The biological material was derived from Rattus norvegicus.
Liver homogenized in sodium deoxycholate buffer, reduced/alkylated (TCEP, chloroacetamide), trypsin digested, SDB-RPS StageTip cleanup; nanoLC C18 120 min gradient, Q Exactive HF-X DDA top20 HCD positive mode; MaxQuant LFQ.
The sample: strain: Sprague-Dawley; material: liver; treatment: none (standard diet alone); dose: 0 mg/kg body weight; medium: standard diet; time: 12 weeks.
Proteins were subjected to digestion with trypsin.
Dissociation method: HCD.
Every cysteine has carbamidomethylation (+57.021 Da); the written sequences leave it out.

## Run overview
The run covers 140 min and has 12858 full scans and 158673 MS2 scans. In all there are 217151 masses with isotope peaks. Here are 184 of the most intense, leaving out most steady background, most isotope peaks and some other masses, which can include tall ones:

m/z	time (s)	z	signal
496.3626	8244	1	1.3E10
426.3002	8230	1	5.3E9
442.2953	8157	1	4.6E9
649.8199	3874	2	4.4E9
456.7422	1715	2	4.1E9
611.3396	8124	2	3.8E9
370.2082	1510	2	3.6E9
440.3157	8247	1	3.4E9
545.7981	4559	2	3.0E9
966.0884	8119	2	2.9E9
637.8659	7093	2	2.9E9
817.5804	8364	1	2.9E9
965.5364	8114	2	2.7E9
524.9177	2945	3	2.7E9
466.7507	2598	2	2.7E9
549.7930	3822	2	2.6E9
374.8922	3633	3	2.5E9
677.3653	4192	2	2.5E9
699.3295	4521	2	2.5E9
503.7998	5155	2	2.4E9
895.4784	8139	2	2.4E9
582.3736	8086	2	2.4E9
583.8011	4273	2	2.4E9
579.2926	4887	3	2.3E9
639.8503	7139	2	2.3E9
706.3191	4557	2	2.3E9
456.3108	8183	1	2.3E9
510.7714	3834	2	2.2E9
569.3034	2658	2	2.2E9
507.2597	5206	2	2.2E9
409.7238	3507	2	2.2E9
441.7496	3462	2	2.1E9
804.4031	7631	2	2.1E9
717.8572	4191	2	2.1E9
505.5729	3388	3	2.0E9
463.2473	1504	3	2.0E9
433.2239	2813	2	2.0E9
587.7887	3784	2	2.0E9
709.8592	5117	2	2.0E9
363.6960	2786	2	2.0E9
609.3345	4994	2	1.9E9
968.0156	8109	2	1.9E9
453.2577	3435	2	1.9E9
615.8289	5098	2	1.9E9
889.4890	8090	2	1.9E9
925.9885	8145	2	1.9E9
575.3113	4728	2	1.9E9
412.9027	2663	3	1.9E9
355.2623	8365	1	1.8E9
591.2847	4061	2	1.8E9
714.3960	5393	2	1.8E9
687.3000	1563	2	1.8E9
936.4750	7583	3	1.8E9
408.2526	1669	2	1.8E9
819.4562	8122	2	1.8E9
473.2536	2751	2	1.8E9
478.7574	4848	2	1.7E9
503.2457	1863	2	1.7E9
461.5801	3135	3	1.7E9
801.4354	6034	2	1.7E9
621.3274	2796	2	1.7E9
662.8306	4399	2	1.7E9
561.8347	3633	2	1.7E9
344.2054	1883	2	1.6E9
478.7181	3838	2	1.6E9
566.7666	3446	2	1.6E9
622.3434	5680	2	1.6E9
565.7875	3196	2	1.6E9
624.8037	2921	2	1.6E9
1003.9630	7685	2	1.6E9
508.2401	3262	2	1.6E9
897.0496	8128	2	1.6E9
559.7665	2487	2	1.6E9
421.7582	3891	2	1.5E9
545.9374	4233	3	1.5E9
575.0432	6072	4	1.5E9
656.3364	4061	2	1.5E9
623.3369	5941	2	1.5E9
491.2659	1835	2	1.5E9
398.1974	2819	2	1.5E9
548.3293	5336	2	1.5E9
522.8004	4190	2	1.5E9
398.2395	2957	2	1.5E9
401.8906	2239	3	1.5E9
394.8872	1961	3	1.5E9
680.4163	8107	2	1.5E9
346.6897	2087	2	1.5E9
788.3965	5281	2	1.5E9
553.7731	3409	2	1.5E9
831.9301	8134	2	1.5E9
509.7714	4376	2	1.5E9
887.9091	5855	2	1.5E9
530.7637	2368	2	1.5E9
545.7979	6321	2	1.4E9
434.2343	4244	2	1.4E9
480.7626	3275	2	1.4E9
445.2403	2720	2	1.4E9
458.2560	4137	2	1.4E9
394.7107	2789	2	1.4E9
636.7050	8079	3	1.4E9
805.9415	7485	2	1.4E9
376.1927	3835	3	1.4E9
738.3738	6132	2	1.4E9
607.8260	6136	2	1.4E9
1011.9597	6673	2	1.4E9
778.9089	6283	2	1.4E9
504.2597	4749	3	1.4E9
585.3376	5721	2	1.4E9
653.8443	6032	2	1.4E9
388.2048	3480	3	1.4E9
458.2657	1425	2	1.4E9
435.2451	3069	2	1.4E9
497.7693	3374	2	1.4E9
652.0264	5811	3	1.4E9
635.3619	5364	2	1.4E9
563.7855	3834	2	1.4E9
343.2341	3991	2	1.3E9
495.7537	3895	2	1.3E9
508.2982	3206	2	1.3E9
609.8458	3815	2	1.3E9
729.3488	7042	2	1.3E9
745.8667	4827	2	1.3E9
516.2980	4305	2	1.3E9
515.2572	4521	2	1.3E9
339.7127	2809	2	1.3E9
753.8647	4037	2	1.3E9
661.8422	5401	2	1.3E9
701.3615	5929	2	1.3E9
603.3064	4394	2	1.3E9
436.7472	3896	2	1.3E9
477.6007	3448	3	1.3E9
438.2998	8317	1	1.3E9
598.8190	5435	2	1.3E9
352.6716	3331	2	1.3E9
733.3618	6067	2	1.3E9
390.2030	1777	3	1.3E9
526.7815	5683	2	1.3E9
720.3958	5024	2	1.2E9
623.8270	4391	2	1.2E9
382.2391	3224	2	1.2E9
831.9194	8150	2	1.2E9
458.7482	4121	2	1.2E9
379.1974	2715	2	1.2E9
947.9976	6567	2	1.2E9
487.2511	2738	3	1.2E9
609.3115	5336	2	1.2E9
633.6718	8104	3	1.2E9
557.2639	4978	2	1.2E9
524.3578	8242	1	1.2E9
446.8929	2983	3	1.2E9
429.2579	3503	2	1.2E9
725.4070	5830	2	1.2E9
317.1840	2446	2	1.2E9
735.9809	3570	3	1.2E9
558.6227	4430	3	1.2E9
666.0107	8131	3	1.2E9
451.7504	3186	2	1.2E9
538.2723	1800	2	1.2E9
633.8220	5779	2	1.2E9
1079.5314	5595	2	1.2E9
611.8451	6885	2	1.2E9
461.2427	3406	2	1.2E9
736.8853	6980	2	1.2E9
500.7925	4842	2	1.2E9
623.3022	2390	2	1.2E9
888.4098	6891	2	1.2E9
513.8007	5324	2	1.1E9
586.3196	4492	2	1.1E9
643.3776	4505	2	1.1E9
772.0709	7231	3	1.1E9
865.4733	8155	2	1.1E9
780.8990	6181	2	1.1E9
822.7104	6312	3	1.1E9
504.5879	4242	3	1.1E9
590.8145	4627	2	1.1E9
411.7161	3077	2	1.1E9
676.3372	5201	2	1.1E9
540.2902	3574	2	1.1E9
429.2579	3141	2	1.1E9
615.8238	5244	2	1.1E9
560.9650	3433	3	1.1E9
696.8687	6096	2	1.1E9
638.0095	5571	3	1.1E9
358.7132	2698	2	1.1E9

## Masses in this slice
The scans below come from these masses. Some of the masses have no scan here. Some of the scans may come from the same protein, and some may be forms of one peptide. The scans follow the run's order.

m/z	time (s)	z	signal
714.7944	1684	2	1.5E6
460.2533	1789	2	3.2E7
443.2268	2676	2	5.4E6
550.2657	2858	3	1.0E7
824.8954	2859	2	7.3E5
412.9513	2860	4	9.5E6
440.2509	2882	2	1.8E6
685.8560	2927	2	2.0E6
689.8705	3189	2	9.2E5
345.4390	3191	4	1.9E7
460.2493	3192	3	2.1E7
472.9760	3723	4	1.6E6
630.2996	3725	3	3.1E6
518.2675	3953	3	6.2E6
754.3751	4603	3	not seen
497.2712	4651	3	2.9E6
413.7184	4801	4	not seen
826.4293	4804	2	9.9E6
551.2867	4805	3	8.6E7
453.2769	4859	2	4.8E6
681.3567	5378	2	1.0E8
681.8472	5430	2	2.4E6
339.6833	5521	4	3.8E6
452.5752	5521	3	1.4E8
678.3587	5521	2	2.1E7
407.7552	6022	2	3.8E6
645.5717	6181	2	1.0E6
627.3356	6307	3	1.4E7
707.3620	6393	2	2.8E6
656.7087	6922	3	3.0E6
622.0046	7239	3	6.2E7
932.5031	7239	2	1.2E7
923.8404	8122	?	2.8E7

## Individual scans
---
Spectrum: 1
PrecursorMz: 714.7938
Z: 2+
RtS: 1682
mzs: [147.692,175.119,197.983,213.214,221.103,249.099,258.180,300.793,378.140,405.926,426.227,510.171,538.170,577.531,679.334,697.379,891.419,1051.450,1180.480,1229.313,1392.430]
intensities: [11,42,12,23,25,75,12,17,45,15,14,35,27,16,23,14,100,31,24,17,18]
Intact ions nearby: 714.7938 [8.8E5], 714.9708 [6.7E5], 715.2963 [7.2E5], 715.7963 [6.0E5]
Matched peaks:
175.119 → y_1
679.334 → y_7
891.419 → y_9
1051.450 → y_10
1180.480 → y_11
249.099 → b_2
378.140 → b_3
538.170 → b_4
221.103 → a_2
Best candidate: [Gln->pyro-Glu]-QHECPDSAGTSTR, probability 0.90
Protein: Solute carrier family 23 member 1 (Slc23a1, Q9WTW7)

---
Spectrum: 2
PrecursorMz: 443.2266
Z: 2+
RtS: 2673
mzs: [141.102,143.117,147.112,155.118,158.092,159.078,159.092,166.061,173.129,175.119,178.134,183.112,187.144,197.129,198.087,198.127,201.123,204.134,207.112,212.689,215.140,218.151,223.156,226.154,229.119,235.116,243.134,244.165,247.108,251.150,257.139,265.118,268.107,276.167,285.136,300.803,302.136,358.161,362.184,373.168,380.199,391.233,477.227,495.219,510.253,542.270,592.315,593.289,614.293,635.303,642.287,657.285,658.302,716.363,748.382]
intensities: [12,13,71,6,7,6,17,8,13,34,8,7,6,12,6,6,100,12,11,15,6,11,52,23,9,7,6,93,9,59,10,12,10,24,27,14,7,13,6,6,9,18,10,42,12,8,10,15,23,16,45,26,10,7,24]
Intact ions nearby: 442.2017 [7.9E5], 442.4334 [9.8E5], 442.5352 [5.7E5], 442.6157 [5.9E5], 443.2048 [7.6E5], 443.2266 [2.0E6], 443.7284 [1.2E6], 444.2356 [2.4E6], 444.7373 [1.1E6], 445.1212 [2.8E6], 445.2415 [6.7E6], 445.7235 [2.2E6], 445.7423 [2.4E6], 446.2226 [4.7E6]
Matched peaks:
147.112 → y_1
244.165 → y_2
391.233 → y_3
635.303 → y_5
748.382 → y_6
251.150 → b_2
495.219 → b_4
642.287 → b_5
226.154 → y_2-H2O
362.184 → b_3-H2O
223.156 → a_2
614.293 → a_5
215.140 → int. LE-CO
243.134 → int. LE
358.161 → int. LED
Best candidate: HLEDFPK, probability 0.99
Protein: Small ribosomal subunit protein mS31 (Mrps31, B0BN56)

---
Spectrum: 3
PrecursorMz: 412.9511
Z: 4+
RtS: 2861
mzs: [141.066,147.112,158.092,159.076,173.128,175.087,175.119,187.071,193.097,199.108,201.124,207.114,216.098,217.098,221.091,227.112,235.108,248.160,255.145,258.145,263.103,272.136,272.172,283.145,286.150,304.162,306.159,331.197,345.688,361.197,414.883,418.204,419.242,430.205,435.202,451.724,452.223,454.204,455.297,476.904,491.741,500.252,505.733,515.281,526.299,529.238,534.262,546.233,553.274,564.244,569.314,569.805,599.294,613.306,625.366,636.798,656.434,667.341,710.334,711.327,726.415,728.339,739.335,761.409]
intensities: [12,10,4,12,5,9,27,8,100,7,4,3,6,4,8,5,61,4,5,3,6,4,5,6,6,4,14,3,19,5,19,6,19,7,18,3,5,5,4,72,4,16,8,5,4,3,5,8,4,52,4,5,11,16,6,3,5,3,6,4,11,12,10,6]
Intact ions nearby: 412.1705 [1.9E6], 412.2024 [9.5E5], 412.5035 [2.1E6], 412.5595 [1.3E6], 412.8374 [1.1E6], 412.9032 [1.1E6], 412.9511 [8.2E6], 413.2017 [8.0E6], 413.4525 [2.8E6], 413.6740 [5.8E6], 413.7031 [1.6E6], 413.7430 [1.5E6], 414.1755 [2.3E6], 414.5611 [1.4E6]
Matched peaks:
175.119 → y_1
272.172 → y_2
419.242 → y_3
534.262 → y_4
345.688 → y_5^2
451.724 → y_7^2
500.252 → y_8^2
414.883 → y_10^3
476.904 → y_12^3
221.091 → b_2
158.092 → y_1-NH3
255.145 → y_2-NH3
491.741 → y_8-NH3^2
613.306 → y_10-NH3^2
193.097 → a_2
159.076 → int. GE-CO
187.071 → int. GE
235.108 → int. DF-CO
263.103 → int. DF
272.136 → int. DR
430.205 → int. GESR
728.339 → int. PPDRDF
Best candidate: GYGESRPPDRDFPR, probability 0.99
Protein: Biphenyl hydrolase like (Bphl, F7FBS0)

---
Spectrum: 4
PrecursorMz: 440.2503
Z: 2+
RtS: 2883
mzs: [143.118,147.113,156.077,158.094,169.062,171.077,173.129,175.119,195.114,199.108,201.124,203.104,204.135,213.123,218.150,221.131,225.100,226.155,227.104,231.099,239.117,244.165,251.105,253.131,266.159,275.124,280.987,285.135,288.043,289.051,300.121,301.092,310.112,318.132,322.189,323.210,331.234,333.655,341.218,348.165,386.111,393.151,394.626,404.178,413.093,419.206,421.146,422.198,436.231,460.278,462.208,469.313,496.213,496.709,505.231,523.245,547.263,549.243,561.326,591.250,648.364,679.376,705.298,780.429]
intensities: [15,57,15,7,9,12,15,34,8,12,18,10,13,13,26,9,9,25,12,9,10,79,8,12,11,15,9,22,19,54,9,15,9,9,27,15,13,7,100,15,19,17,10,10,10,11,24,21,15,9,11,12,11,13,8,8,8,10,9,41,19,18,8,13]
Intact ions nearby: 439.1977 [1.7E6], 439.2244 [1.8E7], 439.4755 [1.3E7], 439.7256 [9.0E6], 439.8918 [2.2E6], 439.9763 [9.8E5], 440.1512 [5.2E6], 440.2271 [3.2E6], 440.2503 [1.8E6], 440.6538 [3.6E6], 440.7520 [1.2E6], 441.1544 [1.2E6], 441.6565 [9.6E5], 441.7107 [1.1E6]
Matched peaks:
147.113 → y_1
679.376 → y_5
780.429 → y_6
201.124 → b_2
173.129 → a_2
Best candidate: VTYQQLK, probability 0.30

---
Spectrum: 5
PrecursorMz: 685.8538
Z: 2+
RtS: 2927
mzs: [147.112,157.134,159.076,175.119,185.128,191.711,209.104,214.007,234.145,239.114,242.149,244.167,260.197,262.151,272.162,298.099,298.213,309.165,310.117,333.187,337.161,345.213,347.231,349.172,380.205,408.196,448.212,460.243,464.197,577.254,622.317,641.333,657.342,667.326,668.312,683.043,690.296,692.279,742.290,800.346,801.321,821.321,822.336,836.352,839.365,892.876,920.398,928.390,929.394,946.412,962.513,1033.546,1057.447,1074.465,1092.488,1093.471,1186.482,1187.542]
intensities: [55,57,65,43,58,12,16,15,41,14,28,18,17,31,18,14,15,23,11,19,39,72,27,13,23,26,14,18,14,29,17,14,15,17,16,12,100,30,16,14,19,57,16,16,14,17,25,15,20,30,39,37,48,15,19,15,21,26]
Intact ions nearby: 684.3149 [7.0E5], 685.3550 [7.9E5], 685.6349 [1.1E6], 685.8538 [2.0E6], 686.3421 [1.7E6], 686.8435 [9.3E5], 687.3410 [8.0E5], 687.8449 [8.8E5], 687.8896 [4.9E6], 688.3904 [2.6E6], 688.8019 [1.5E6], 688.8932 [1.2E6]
Matched peaks:
147.112 → y_1
260.197 → y_2
347.231 → y_3
962.513 → y_9
1033.546 → y_10
337.161 → b_4
408.196 → b_5
839.365 → b_9
641.333 → y_13-NH3^2
822.336 → b_9-NH3
1092.488 → b_12-H2O
1093.471 → b_12-NH3
309.165 → a_4
380.205 → a_5
272.162 → int. LAS
Best candidate: AGAHANSETLASLK via the M+1 peak, probability 0.75
Protein: Solute carrier family 23 member 1 (Slc23a1, Q9WTW7), if the peptide is right

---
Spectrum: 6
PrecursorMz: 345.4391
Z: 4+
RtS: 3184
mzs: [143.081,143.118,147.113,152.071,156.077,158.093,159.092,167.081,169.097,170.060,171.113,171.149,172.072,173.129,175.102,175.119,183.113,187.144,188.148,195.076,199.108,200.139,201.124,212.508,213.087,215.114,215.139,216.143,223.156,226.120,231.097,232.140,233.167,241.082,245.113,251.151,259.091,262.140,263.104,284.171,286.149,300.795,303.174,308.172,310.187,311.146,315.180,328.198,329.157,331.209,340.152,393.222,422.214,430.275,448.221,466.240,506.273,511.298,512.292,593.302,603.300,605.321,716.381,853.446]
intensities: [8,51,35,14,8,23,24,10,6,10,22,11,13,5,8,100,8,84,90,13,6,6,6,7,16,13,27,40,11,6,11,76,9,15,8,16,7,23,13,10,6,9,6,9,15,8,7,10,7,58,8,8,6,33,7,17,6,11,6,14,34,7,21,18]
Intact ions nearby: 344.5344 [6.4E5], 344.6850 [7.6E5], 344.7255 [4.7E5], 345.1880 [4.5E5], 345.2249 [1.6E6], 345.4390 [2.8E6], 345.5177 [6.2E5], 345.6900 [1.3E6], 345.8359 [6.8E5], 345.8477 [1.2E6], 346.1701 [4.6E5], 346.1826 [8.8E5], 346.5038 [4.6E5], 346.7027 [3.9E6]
Matched peaks:
175.119 → y_1
303.174 → y_2
466.240 → y_3
603.300 → y_4
716.381 → y_5
853.446 → y_6
143.081 → b_2
158.093 → y_1-NH3
286.149 → y_2-NH3
Best candidate: AAVNGIHLHYQR, probability 0.99
Protein: Biphenyl hydrolase like (Bphl, F7FBS0)

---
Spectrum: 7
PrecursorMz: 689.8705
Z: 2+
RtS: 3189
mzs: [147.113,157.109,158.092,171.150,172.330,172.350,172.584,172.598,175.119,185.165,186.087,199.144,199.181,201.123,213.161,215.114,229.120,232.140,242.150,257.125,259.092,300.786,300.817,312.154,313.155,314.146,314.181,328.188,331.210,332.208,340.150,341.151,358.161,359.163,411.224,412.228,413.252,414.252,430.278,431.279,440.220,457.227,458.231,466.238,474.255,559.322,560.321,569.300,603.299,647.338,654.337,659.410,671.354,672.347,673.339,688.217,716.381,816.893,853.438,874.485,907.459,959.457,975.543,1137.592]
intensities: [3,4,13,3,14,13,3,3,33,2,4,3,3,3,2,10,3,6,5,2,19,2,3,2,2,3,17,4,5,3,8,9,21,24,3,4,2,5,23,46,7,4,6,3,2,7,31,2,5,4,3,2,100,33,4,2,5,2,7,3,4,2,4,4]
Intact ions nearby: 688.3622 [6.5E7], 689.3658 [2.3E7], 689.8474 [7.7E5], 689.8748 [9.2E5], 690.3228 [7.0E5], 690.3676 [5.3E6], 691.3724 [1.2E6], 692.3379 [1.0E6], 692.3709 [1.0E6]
Same neutral mass as scan 6, in a different charge state and at about the same time. The peaks in common include that scan's y_1, y_3, y_4, y_5 and y_6.
Matched peaks:
175.119 → y_1
466.238 → y_3
603.299 → y_4
716.381 → y_5
853.438 → y_6
1137.592 → y_9
569.300 → y_9^2
242.150 → b_3
157.109 → y_1-H2O
158.092 → y_1-NH3
Best candidate: AAVNGIHLHYQR, probability 0.90
Protein: Biphenyl hydrolase like (Bphl, F7FBS0)

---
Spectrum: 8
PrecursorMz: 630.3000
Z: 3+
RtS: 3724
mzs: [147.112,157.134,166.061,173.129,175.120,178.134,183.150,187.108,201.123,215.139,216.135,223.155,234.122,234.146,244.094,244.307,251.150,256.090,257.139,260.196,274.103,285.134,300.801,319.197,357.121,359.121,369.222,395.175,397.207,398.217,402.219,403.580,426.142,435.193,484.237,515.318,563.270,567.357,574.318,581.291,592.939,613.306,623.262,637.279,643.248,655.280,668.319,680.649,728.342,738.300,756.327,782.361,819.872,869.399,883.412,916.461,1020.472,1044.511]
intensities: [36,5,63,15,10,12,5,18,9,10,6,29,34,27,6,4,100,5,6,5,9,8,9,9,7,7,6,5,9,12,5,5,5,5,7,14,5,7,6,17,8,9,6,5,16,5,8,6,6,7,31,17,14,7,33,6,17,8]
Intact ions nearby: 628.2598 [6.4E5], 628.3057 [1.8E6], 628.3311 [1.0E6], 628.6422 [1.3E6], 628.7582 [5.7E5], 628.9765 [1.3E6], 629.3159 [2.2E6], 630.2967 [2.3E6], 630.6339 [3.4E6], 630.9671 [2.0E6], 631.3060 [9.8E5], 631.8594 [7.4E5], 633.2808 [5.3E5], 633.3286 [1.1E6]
Matched peaks:
147.112 → y_1
234.146 → y_2
397.207 → y_3
484.237 → y_4
581.291 → y_5
668.319 → y_6
782.361 → y_7
883.412 → y_8
1020.472 → y_9
819.872 → y_14^2
251.150 → b_2
398.217 → b_3
756.327 → b_6
216.135 → y_2-H2O
223.155 → a_2
257.139 → int. HF-CO
285.134 → int. HF
359.121 → int. DQD
Best candidate: IHFDQDLHTNSPSYSK, probability 0.99
Protein: Phosphatidylserine decarboxylase proenzyme, mitochondrial (Pisd, D3ZAW2)

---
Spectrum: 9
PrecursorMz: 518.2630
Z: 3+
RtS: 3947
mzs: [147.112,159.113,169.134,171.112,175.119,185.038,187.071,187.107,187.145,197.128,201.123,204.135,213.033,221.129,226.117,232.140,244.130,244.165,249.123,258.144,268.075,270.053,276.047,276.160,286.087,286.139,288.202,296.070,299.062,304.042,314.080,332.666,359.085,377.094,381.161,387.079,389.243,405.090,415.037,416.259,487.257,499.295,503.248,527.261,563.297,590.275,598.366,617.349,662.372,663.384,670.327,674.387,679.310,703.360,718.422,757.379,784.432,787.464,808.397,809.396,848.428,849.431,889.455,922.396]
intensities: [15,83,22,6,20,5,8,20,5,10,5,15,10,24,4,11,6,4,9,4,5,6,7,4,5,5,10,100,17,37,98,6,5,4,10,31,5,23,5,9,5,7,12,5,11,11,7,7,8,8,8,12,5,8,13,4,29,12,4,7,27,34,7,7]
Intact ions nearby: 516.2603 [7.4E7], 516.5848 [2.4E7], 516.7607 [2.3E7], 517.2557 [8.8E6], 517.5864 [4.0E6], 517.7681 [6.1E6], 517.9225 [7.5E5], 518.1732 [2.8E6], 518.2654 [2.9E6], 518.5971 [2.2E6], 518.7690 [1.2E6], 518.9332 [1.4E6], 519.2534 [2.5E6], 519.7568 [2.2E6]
Matched peaks:
147.112 → y_1
204.135 → y_2
503.248 → y_5
590.275 → y_6
703.360 → y_7
889.455 → y_9
197.128 → b_2
527.261 → b_5
332.666 → b_6^2
187.107 → y_2-NH3
784.432 → y_8-H2O
670.327 → y_13-NH3^2
169.134 → a_2
Best candidate: PVCGLHSVISPSDGK, probability 0.99
Protein: Phosphatidylserine decarboxylase proenzyme, mitochondrial (Pisd, D3ZAW2)

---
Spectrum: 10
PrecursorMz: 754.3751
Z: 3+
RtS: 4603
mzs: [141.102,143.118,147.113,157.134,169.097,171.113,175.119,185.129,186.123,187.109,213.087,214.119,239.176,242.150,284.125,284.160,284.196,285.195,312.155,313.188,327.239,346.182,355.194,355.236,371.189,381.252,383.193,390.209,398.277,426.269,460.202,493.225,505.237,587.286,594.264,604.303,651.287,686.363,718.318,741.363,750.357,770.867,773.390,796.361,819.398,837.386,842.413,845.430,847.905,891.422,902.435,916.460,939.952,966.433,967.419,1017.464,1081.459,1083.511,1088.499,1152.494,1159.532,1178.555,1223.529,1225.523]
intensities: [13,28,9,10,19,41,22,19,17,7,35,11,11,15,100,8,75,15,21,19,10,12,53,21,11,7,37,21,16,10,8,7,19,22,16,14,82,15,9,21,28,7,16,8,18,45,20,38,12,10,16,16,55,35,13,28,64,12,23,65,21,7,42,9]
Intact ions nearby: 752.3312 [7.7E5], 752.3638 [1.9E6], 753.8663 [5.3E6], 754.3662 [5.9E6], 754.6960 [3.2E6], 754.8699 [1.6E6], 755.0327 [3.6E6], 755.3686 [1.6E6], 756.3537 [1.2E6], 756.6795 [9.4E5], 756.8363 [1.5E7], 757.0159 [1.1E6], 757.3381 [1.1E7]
Matched peaks: no ion series assigned
Best candidate: unidentified
Seems to contain ions of: GILAADESVGTM[Oxidation]GNR/2 at m/z 753.87, with b_2 171.113, y_1 175.119, b_3 284.196, y_3 346.182, b_4 355.236, b_5 426.269, y_5 594.264, y_6 651.287, y_7 750.357, y_8 837.386, y_9 966.433, y_10 1081.459, y_11 1152.494, y_12 1223.529

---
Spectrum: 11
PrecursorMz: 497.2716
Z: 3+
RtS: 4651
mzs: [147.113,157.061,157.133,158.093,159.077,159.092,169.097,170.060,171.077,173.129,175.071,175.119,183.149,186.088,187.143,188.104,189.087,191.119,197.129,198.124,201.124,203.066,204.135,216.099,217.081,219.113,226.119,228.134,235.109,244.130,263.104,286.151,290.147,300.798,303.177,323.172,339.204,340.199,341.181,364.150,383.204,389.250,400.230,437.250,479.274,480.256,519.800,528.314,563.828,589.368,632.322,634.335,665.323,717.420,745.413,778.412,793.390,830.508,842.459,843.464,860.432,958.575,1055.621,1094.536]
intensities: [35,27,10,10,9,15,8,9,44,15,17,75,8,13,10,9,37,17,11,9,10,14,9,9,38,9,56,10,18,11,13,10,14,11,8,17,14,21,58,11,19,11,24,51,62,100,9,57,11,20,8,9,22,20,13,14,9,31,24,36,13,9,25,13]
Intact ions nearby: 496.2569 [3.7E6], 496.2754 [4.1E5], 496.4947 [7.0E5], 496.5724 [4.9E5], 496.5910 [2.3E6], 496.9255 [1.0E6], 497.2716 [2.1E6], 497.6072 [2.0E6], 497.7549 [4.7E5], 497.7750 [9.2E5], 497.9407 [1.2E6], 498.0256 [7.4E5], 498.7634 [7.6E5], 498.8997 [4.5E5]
Matched peaks:
147.113 → y_1
389.250 → y_3
589.368 → y_5
717.420 → y_6
830.508 → y_7
958.575 → y_8
1055.621 → y_9
528.314 → y_9^2
563.828 → y_10^2
217.081 → b_2
364.150 → b_3
519.800 → y_9-NH3^2
189.087 → a_2
339.204 → int. PQL
Best candidate: TDFAPQLQSLNKK, probability 0.99
Protein: Biphenyl hydrolase like (Bphl, F7FBS0)

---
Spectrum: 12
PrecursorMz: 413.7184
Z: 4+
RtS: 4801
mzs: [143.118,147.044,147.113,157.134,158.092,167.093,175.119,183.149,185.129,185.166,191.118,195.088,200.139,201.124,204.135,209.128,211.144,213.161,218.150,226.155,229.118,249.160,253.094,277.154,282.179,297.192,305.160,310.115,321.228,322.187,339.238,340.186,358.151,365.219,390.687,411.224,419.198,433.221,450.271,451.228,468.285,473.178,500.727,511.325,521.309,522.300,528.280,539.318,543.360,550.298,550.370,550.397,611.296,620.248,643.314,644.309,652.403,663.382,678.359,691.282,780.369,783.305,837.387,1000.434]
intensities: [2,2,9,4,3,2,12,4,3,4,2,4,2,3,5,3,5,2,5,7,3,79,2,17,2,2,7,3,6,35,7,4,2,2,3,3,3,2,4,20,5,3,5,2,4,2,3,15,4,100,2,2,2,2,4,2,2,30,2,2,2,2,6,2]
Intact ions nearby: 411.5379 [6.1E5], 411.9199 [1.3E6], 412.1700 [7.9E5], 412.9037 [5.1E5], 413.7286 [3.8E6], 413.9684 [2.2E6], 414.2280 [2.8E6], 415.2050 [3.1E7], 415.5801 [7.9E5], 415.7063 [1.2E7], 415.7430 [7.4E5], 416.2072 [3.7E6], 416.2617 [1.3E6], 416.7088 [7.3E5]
Matched peaks:
147.113 → y_1
218.150 → y_2
365.219 → y_3
528.280 → y_4
643.314 → y_5
780.369 → y_6
390.687 → y_6^2
837.387 → y_7
419.198 → y_7^2
500.727 → y_8^2
226.155 → b_2
339.238 → b_3
468.285 → b_4
539.318 → b_5
652.403 → b_6
200.139 → y_2-H2O
201.124 → y_2-NH3
209.128 → b_2-NH3
321.228 → b_3-H2O
450.271 → b_4-H2O
521.309 → b_5-H2O
511.325 → a_5
310.115 → int. GHD
340.186 → int. PLE
358.151 → int. YGH
411.224 → int. PLEA
473.178 → int. YGHD
Best candidate: KPLEALYGHDYFAK, probability 0.99
Protein: Biphenyl hydrolase like (Bphl, F7FBS0)

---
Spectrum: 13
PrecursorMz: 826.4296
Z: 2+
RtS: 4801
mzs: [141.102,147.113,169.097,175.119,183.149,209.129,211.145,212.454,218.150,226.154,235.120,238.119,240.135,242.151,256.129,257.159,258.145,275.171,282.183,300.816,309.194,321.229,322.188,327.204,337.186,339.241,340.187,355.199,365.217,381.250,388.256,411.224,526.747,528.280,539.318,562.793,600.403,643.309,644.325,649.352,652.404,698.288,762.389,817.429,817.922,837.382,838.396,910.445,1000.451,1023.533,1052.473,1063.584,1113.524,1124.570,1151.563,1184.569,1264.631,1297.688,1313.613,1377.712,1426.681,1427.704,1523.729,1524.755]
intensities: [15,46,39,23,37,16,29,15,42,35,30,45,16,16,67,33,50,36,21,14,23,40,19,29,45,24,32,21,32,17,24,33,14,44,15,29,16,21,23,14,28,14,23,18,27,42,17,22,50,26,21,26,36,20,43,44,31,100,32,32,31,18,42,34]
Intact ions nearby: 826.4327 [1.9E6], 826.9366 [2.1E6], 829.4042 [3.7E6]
Same neutral mass as scan 12, in a different charge state and at about the same time. Recurring here: scan 12's b_5, b_6, y_1, y_2, y_3, y_4, y_5 and y_7.
Matched peaks:
147.113 → y_1
218.150 → y_2
365.217 → y_3
528.280 → y_4
643.309 → y_5
837.382 → y_7
1000.451 → y_8
1113.524 → y_9
1184.569 → y_10
1313.613 → y_11
1426.681 → y_12
1523.729 → y_13
762.389 → y_13^2
226.154 → b_2
339.241 → b_3
539.318 → b_5
652.404 → b_6
1124.570 → b_10
562.793 → b_10^2
644.325 → b_11^2
209.129 → b_2-NH3
321.229 → b_3-H2O
817.429 → parent-H2O^2
817.922 → parent-NH3^2
340.187 → int. PLE
411.224 → int. PLEA
Best candidate: KPLEALYGHDYFAK, probability 0.99
Protein: Biphenyl hydrolase like (Bphl, F7FBS0)

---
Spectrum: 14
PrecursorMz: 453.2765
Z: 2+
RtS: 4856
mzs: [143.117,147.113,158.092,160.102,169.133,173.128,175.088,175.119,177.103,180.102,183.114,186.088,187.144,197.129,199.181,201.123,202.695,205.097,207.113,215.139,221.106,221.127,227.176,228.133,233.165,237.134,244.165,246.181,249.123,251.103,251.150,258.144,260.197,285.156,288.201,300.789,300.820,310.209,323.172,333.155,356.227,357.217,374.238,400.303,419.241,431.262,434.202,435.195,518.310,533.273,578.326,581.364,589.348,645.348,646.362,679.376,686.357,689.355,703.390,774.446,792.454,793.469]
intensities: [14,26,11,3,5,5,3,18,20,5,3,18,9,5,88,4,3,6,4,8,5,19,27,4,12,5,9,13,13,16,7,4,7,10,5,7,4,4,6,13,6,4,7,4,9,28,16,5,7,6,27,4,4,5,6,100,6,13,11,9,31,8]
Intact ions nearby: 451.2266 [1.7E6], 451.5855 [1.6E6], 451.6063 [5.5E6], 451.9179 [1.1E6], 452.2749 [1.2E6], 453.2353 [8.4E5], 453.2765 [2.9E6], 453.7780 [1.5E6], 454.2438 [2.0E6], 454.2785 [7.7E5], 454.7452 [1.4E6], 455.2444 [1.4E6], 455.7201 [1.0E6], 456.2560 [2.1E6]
Matched peaks:
147.113 → y_1
246.181 → y_2
374.238 → y_3
431.262 → y_4
578.326 → y_5
679.376 → y_6
792.454 → y_7
227.176 → b_2
356.227 → y_3-H2O
357.217 → y_3-NH3
774.446 → y_7-H2O
310.209 → b_3-H2O
199.181 → a_2
158.092 → int. GQ-CO
186.088 → int. GQ
187.144 → int. LT-CO
197.129 → int. LT-H2O
215.139 → int. LT
221.127 → int. TF-CO
228.133 → int. QV
249.123 → int. TF
285.156 → int. GQV
333.155 → int. FGQ
434.202 → int. TFGQ
Best candidate: ILTFGQVK, probability 0.99
Protein: Phosphatidylserine decarboxylase proenzyme, mitochondrial (Pisd, D3ZAW2)
Probable second peptide in the scan: GFNAVMIR/2 at m/z 454.24, with y_1 175.119, b_2 205.097, y_2 288.201, y_3 419.241, y_4 518.310, y_5 589.348, y_6 703.390

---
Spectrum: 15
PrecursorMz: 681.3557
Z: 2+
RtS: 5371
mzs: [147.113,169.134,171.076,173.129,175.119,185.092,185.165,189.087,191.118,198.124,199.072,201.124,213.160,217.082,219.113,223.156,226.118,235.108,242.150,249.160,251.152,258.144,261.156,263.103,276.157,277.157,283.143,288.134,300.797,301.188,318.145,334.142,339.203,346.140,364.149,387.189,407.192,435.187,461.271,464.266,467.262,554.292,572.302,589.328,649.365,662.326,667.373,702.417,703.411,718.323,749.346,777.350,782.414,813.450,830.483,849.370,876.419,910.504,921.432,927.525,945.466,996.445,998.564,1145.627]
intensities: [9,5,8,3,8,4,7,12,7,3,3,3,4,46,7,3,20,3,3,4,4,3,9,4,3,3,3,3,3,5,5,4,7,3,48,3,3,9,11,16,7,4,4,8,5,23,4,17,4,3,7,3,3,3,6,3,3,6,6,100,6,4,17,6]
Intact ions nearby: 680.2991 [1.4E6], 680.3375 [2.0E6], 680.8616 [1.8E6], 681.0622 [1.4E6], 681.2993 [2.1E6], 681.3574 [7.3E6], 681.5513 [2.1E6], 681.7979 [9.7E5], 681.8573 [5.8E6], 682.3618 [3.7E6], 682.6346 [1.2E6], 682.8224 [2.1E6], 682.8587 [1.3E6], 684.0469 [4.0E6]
Relative to scan 11, this peptide measures about 128.10 Da lighter. The peaks in common include that scan's b_2, b_3 and y_1. Moved by the same mass: scan 11's y_3 to 261.156 (y_2 here), y_5 to 461.271 (y_4 here), y_6 to 589.328 (y_5 here), y_7 to 702.417 (y_6 here), y_9 to 927.525 (y_8 here).
Matched peaks:
147.113 → y_1
261.156 → y_2
461.271 → y_4
589.328 → y_5
702.417 → y_6
927.525 → y_8
464.266 → y_8^2
998.564 → y_9
1145.627 → y_10
217.082 → b_2
364.149 → b_3
435.187 → b_4
572.302 → y_5-NH3
813.450 → y_7-NH3
910.504 → y_8-NH3
199.072 → b_2-H2O
346.140 → b_3-H2O
189.087 → a_2
407.192 → a_4
173.129 → int. SL-CO
191.118 → int. FA-CO
198.124 → int. PQ-CO
201.124 → int. SL
219.113 → int. FA
226.118 → int. PQ
235.108 → int. DF-CO
242.150 → int. QL
263.103 → int. DF
334.142 → int. DFA
339.203 → int. PQL
467.262 → int. PQLQ
554.292 → int. PQLQS
667.373 → int. PQLQSL
Best candidate: TDFAPQLQSLNK, probability 0.99
Protein: Biphenyl hydrolase like (Bphl, F7FBS0)

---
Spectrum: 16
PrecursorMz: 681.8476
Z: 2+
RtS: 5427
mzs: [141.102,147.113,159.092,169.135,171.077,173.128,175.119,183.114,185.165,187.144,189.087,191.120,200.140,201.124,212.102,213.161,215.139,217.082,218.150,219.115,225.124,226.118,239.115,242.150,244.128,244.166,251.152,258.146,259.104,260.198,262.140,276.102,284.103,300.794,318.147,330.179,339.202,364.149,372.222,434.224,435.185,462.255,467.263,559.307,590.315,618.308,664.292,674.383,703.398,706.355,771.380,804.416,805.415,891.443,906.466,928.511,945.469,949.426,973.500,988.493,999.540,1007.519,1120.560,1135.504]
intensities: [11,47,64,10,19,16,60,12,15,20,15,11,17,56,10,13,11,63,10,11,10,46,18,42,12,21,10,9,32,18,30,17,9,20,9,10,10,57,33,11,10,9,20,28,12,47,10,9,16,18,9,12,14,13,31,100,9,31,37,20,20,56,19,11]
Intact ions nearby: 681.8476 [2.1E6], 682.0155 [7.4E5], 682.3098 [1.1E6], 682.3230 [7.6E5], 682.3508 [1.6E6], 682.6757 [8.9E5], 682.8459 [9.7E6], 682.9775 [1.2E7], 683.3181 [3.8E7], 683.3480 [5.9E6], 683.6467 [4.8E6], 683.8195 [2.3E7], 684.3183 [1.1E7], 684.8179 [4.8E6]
Against scan 15, the neutral mass is about 0.98 Da heavier. Recurring here: that scan's b_2, b_3, b_4 and y_1. Moved by the same mass: that scan's y_2 to 262.140, y_4 to 462.255, y_5 to 590.315, y_6 to 703.398, y_8 to 928.511.
Matched peaks:
147.113 → y_1
262.140 → y_2
462.255 → y_4
590.315 → y_5
703.398 → y_6
928.511 → y_8
999.540 → y_9
217.082 → b_2
364.149 → b_3
435.185 → b_4
244.128 → y_2-H2O
189.087 → a_2
339.202 → int. PQL
467.263 → int. PQLQ
Best candidate: TDFAPQLQSLN[Deamidated]K, probability 0.99
Protein: Biphenyl hydrolase like (Bphl, F7FBS0)

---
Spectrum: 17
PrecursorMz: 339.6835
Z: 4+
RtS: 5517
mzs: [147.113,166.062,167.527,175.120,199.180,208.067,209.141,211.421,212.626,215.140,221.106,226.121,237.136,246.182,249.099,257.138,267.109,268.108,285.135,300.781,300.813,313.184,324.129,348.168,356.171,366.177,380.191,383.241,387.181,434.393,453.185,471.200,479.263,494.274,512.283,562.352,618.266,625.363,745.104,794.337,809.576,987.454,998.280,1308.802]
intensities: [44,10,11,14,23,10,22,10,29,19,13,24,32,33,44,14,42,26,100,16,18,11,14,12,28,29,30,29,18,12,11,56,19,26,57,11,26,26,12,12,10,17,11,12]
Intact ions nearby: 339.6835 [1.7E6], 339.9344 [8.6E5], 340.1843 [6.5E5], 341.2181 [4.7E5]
Matched peaks:
147.113 → y_1
246.182 → y_2
383.241 → y_3
512.283 → y_4
625.363 → y_5
313.184 → y_5^2
285.135 → b_2
356.171 → b_3
471.200 → b_4
618.266 → b_5
366.177 → b_6^2
494.274 → y_4-H2O
453.185 → b_4-H2O
257.138 → a_2
209.141 → int. HV-CO
237.136 → int. HV
249.099 → int. EH-H2O
267.109 → int. EH
324.129 → int. HAD
380.191 → int. LEH
479.263 → int. LEHV
Best candidate: FHADFLLEHVK, probability 0.99
Protein: Biphenyl hydrolase like (Bphl, F7FBS0)

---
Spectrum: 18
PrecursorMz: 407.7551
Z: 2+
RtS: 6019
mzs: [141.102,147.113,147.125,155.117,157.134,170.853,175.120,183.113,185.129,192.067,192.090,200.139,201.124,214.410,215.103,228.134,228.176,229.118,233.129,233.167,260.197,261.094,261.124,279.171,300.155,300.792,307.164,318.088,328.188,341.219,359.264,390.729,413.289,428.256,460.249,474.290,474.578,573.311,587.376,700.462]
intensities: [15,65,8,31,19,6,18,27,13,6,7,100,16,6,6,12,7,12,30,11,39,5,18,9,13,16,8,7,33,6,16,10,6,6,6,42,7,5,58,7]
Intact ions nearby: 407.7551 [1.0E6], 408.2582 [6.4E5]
Matched peaks:
147.113 → y_1
260.197 → y_2
359.264 → y_3
474.290 → y_4
587.376 → y_5
700.462 → y_6
228.134 → b_2
341.219 → b_3
200.139 → a_2
201.124 → int. LD-CO
215.103 → int. DV
229.118 → int. LD
328.188 → int. LDV
Best candidate: NLLDVIK, probability 0.99
Protein: Small ribosomal subunit protein mS31 (Mrps31, B0BN56)

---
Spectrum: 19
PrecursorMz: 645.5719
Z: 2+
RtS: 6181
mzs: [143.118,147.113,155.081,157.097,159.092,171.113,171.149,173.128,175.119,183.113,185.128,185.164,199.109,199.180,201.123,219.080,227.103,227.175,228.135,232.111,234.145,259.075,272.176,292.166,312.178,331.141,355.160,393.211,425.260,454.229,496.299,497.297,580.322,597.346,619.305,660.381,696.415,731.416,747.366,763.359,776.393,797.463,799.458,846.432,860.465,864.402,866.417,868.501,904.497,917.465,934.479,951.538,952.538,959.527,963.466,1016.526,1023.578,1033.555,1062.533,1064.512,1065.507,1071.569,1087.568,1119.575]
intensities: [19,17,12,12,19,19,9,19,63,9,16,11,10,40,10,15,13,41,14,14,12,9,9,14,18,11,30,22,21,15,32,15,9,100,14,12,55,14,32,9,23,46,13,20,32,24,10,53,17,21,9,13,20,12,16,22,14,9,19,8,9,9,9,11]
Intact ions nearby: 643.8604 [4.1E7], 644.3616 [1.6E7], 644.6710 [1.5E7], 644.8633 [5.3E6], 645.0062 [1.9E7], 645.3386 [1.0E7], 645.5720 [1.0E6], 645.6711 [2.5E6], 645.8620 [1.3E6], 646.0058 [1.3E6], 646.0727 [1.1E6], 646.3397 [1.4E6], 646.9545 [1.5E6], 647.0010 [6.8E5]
Matched peaks: no ion series assigned
Best candidate: no reliable match

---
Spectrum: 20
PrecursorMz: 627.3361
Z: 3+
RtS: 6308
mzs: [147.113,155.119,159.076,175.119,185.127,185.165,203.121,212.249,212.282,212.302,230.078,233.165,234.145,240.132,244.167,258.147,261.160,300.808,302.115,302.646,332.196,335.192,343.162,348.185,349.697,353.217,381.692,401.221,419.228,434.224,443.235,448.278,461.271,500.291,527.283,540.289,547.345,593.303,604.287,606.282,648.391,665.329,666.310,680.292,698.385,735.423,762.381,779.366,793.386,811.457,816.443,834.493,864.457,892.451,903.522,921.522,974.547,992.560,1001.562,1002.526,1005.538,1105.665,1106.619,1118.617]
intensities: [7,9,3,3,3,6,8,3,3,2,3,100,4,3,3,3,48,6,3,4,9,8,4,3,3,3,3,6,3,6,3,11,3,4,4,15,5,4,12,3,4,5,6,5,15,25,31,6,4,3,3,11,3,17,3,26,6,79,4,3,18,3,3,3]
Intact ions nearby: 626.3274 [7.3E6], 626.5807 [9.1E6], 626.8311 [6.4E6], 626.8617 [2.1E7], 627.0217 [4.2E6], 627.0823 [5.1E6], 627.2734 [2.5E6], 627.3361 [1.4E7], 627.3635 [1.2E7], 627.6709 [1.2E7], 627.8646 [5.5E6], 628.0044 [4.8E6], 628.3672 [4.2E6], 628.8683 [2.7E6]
Matched peaks:
147.113 → y_1
348.185 → y_4
461.271 → y_5
665.329 → y_7
762.381 → y_8
381.692 → y_8^2
343.162 → b_4
680.292 → b_7
779.366 → b_8
892.451 → b_9
1005.538 → b_10
1118.617 → b_11
698.385 → y_8-CH4SO
349.697 → y_8-CH4SO^2
258.147 → a_3
864.457 → a_9
Best candidate: VGEGEHAVLLLPGM[Oxidation]LGSGK, probability 0.99
Protein: Biphenyl hydrolase like (Bphl, F7FBS0)
Probable second peptide in the scan: FLASVSTVLTSK/2 at m/z 626.86, with y_2 234.145, b_2 261.160, b_3 332.196, y_3 335.192, b_4 419.228, y_4 448.278, y_5 547.345, y_6 648.391, y_7 735.423, y_8 834.493, y_9 921.522, y_10 992.560

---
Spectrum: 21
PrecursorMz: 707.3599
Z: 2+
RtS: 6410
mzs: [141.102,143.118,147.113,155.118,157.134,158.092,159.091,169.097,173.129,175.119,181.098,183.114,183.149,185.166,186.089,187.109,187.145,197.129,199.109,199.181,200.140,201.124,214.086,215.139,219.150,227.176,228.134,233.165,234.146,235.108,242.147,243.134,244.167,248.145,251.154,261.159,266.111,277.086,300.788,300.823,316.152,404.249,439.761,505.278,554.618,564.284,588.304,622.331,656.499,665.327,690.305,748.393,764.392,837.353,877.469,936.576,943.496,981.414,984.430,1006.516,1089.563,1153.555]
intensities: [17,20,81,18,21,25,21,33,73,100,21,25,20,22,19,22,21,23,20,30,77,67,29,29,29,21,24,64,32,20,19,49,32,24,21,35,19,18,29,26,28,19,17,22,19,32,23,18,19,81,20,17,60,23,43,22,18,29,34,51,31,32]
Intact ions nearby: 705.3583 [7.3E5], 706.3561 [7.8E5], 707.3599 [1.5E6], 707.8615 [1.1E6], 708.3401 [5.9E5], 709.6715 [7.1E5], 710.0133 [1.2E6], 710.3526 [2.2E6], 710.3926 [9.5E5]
Matched peaks:
147.113 → y_1
234.146 → y_2
404.249 → y_4
564.284 → y_5
665.327 → y_6
764.392 → y_7
877.469 → y_8
1006.516 → y_9
1153.555 → y_10
261.159 → b_2
1089.563 → y_10-CH4SO
233.165 → a_2
Best candidate: LFM[Oxidation]ELVTCGLSK, probability 0.99
Protein: Small ribosomal subunit protein mS31 (Mrps31, B0BN56)

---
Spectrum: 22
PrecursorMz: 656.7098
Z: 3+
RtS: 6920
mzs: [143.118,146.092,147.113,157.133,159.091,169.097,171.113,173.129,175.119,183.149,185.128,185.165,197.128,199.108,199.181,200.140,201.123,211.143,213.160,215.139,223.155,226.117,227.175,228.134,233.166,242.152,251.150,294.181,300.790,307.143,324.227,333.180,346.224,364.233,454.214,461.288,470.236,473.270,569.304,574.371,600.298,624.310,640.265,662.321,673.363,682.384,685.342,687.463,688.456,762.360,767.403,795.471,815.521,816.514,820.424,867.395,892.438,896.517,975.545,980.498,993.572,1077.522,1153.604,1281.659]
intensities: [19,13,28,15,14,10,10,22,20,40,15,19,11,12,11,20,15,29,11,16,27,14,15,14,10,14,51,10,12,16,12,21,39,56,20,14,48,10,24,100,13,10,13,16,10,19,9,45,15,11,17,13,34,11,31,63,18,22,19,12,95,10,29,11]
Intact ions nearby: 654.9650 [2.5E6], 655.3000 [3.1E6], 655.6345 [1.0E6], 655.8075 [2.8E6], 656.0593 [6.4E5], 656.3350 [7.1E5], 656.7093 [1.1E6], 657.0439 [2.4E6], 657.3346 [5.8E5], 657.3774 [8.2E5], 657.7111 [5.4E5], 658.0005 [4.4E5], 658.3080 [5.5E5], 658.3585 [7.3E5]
Matched peaks:
147.113 → y_1
333.180 → y_3
470.236 → y_4
569.304 → y_5
682.384 → y_6
795.471 → y_7
896.517 → y_8
993.572 → y_9
1153.604 → y_10
1281.659 → y_11
251.150 → b_2
364.233 → b_3
461.288 → b_4
574.371 → b_5
815.521 → b_7
975.545 → b_8
346.224 → b_3-H2O
223.155 → a_2
171.113 → int. PT-CO
183.149 → int. LP-CO
185.165 → int. IV-CO
197.128 → int. TL-H2O
199.108 → int. PT
199.181 → int. LL-CO
211.143 → int. LP
213.160 → int. IV
215.139 → int. TL
227.175 → int. LL
242.152 → int. IQ
324.227 → int. LLP
Best candidate: HLLPLIQCPTLIVHGEK, probability 0.99
Protein: Biphenyl hydrolase like (Bphl, F7FBS0)

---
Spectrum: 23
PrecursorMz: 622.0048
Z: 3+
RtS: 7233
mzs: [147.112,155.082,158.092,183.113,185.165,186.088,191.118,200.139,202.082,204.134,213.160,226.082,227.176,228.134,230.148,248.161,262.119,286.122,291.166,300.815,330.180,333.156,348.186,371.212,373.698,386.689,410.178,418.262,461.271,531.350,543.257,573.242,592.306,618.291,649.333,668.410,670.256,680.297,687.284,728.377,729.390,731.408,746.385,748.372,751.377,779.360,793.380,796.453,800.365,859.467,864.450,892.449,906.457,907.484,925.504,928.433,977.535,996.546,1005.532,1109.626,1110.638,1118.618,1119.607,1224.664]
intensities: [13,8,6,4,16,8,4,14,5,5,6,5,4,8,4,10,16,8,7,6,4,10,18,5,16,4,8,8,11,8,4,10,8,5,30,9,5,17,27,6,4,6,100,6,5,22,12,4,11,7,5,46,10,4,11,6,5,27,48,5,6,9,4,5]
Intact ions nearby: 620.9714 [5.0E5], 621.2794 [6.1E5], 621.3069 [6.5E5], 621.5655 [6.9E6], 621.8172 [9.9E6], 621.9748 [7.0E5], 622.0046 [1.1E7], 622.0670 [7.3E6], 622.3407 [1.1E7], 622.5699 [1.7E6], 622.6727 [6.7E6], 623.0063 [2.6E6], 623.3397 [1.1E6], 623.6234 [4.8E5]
Relative to scan 20, the neutral mass is about 15.99 Da lighter. Shared peaks include that scan's b_7, b_8, b_9, b_10, b_11, y_1, y_4 and y_5. Shifted by that mass, divided by the ion's charge: that scan's y_7 to 649.333, y_8 to 746.385, y_8^2 to 373.698.
Matched peaks:
147.112 → y_1
204.134 → y_2
291.166 → y_3
348.186 → y_4
461.271 → y_5
592.306 → y_6
649.333 → y_7
746.385 → y_8
373.698 → y_8^2
859.467 → y_9
680.297 → b_7
779.360 → b_8
892.449 → b_9
1005.532 → b_10
1118.618 → b_11
330.180 → y_4-H2O
728.377 → y_8-H2O
751.377 → a_8
864.450 → a_9
977.535 → a_10
155.082 → int. PG
185.165 → int. VL-CO
202.082 → int. GSG
213.160 → int. VL
227.176 → int. LL
286.122 → int. PGM
543.257 → int. PGMLGS
Best candidate: VGEGEHAVLLLPGMLGSGK, probability 0.99
Protein: Biphenyl hydrolase like (Bphl, F7FBS0)

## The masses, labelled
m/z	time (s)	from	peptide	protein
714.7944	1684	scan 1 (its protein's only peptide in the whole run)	[Gln->pyro-Glu]-QHECPDSAGTSTR	Slc23a1 (rests on one peptide)
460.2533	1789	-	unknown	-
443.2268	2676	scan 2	HLEDFPK	Mrps31
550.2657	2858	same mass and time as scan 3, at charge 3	GYGESRPPDRDFPR	Bphl
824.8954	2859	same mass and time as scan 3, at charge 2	GYGESRPPDRDFPR	Bphl
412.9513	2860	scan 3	GYGESRPPDRDFPR	Bphl
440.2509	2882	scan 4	VTYQQLK (only a guess)	-
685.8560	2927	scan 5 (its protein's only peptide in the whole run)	AGAHANSETLASLK via the M+1 peak (uncertain)	Slc23a1, if the peptide is right (rests on one peptide)
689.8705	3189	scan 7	AAVNGIHLHYQR	Bphl
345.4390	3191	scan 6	AAVNGIHLHYQR	Bphl
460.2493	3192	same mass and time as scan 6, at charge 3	AAVNGIHLHYQR	Bphl
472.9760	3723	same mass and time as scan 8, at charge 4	IHFDQDLHTNSPSYSK	Pisd
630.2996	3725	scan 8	IHFDQDLHTNSPSYSK	Pisd
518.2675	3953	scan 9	PVCGLHSVISPSDGK	Pisd
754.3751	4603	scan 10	unknown	-
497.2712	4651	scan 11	TDFAPQLQSLNKK	Bphl
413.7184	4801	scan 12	KPLEALYGHDYFAK	Bphl
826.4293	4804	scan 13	KPLEALYGHDYFAK	Bphl
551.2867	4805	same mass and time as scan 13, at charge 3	KPLEALYGHDYFAK	Bphl
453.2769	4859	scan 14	ILTFGQVK	Pisd
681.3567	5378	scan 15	TDFAPQLQSLNK	Bphl
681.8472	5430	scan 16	TDFAPQLQSLN[Deamidated]K	Bphl
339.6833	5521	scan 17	FHADFLLEHVK	Bphl
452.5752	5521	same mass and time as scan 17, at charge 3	FHADFLLEHVK	Bphl
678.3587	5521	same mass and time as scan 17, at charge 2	FHADFLLEHVK	Bphl
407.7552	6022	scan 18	NLLDVIK	Mrps31
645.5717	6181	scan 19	unknown	-
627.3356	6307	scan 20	VGEGEHAVLLLPGM[Oxidation]LGSGK	Bphl
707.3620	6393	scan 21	LFM[Oxidation]ELVTCGLSK	Mrps31
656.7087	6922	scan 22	HLLPLIQCPTLIVHGEK	Bphl
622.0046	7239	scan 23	VGEGEHAVLLLPGMLGSGK	Bphl
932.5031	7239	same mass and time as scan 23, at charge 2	VGEGEHAVLLLPGMLGSGK	Bphl
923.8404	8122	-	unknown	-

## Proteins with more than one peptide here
- Scans 2, 18 and 21: 3 peptides of Small ribosomal subunit protein mS31 (Mrps31, B0BN56). These scans cover residues 89-95, 328-334 and 340-351 of its 387 residues.
- Scans 3, 6, 7, 11, 12, 13, 15, 16, 17, 20, 22 and 23: 8 peptides of Biphenyl hydrolase like (Bphl, F7FBS0). These scans cover residues 44-87, 98-111, 191-204, 227-243 and 250-260 of its 302 residues.
- Scans 8, 9 and 14: 3 peptides of Phosphatidylserine decarboxylase proenzyme, mitochondrial (Pisd, D3ZAW2). These scans cover residues 176-198 and 328-343 of its 406 residues.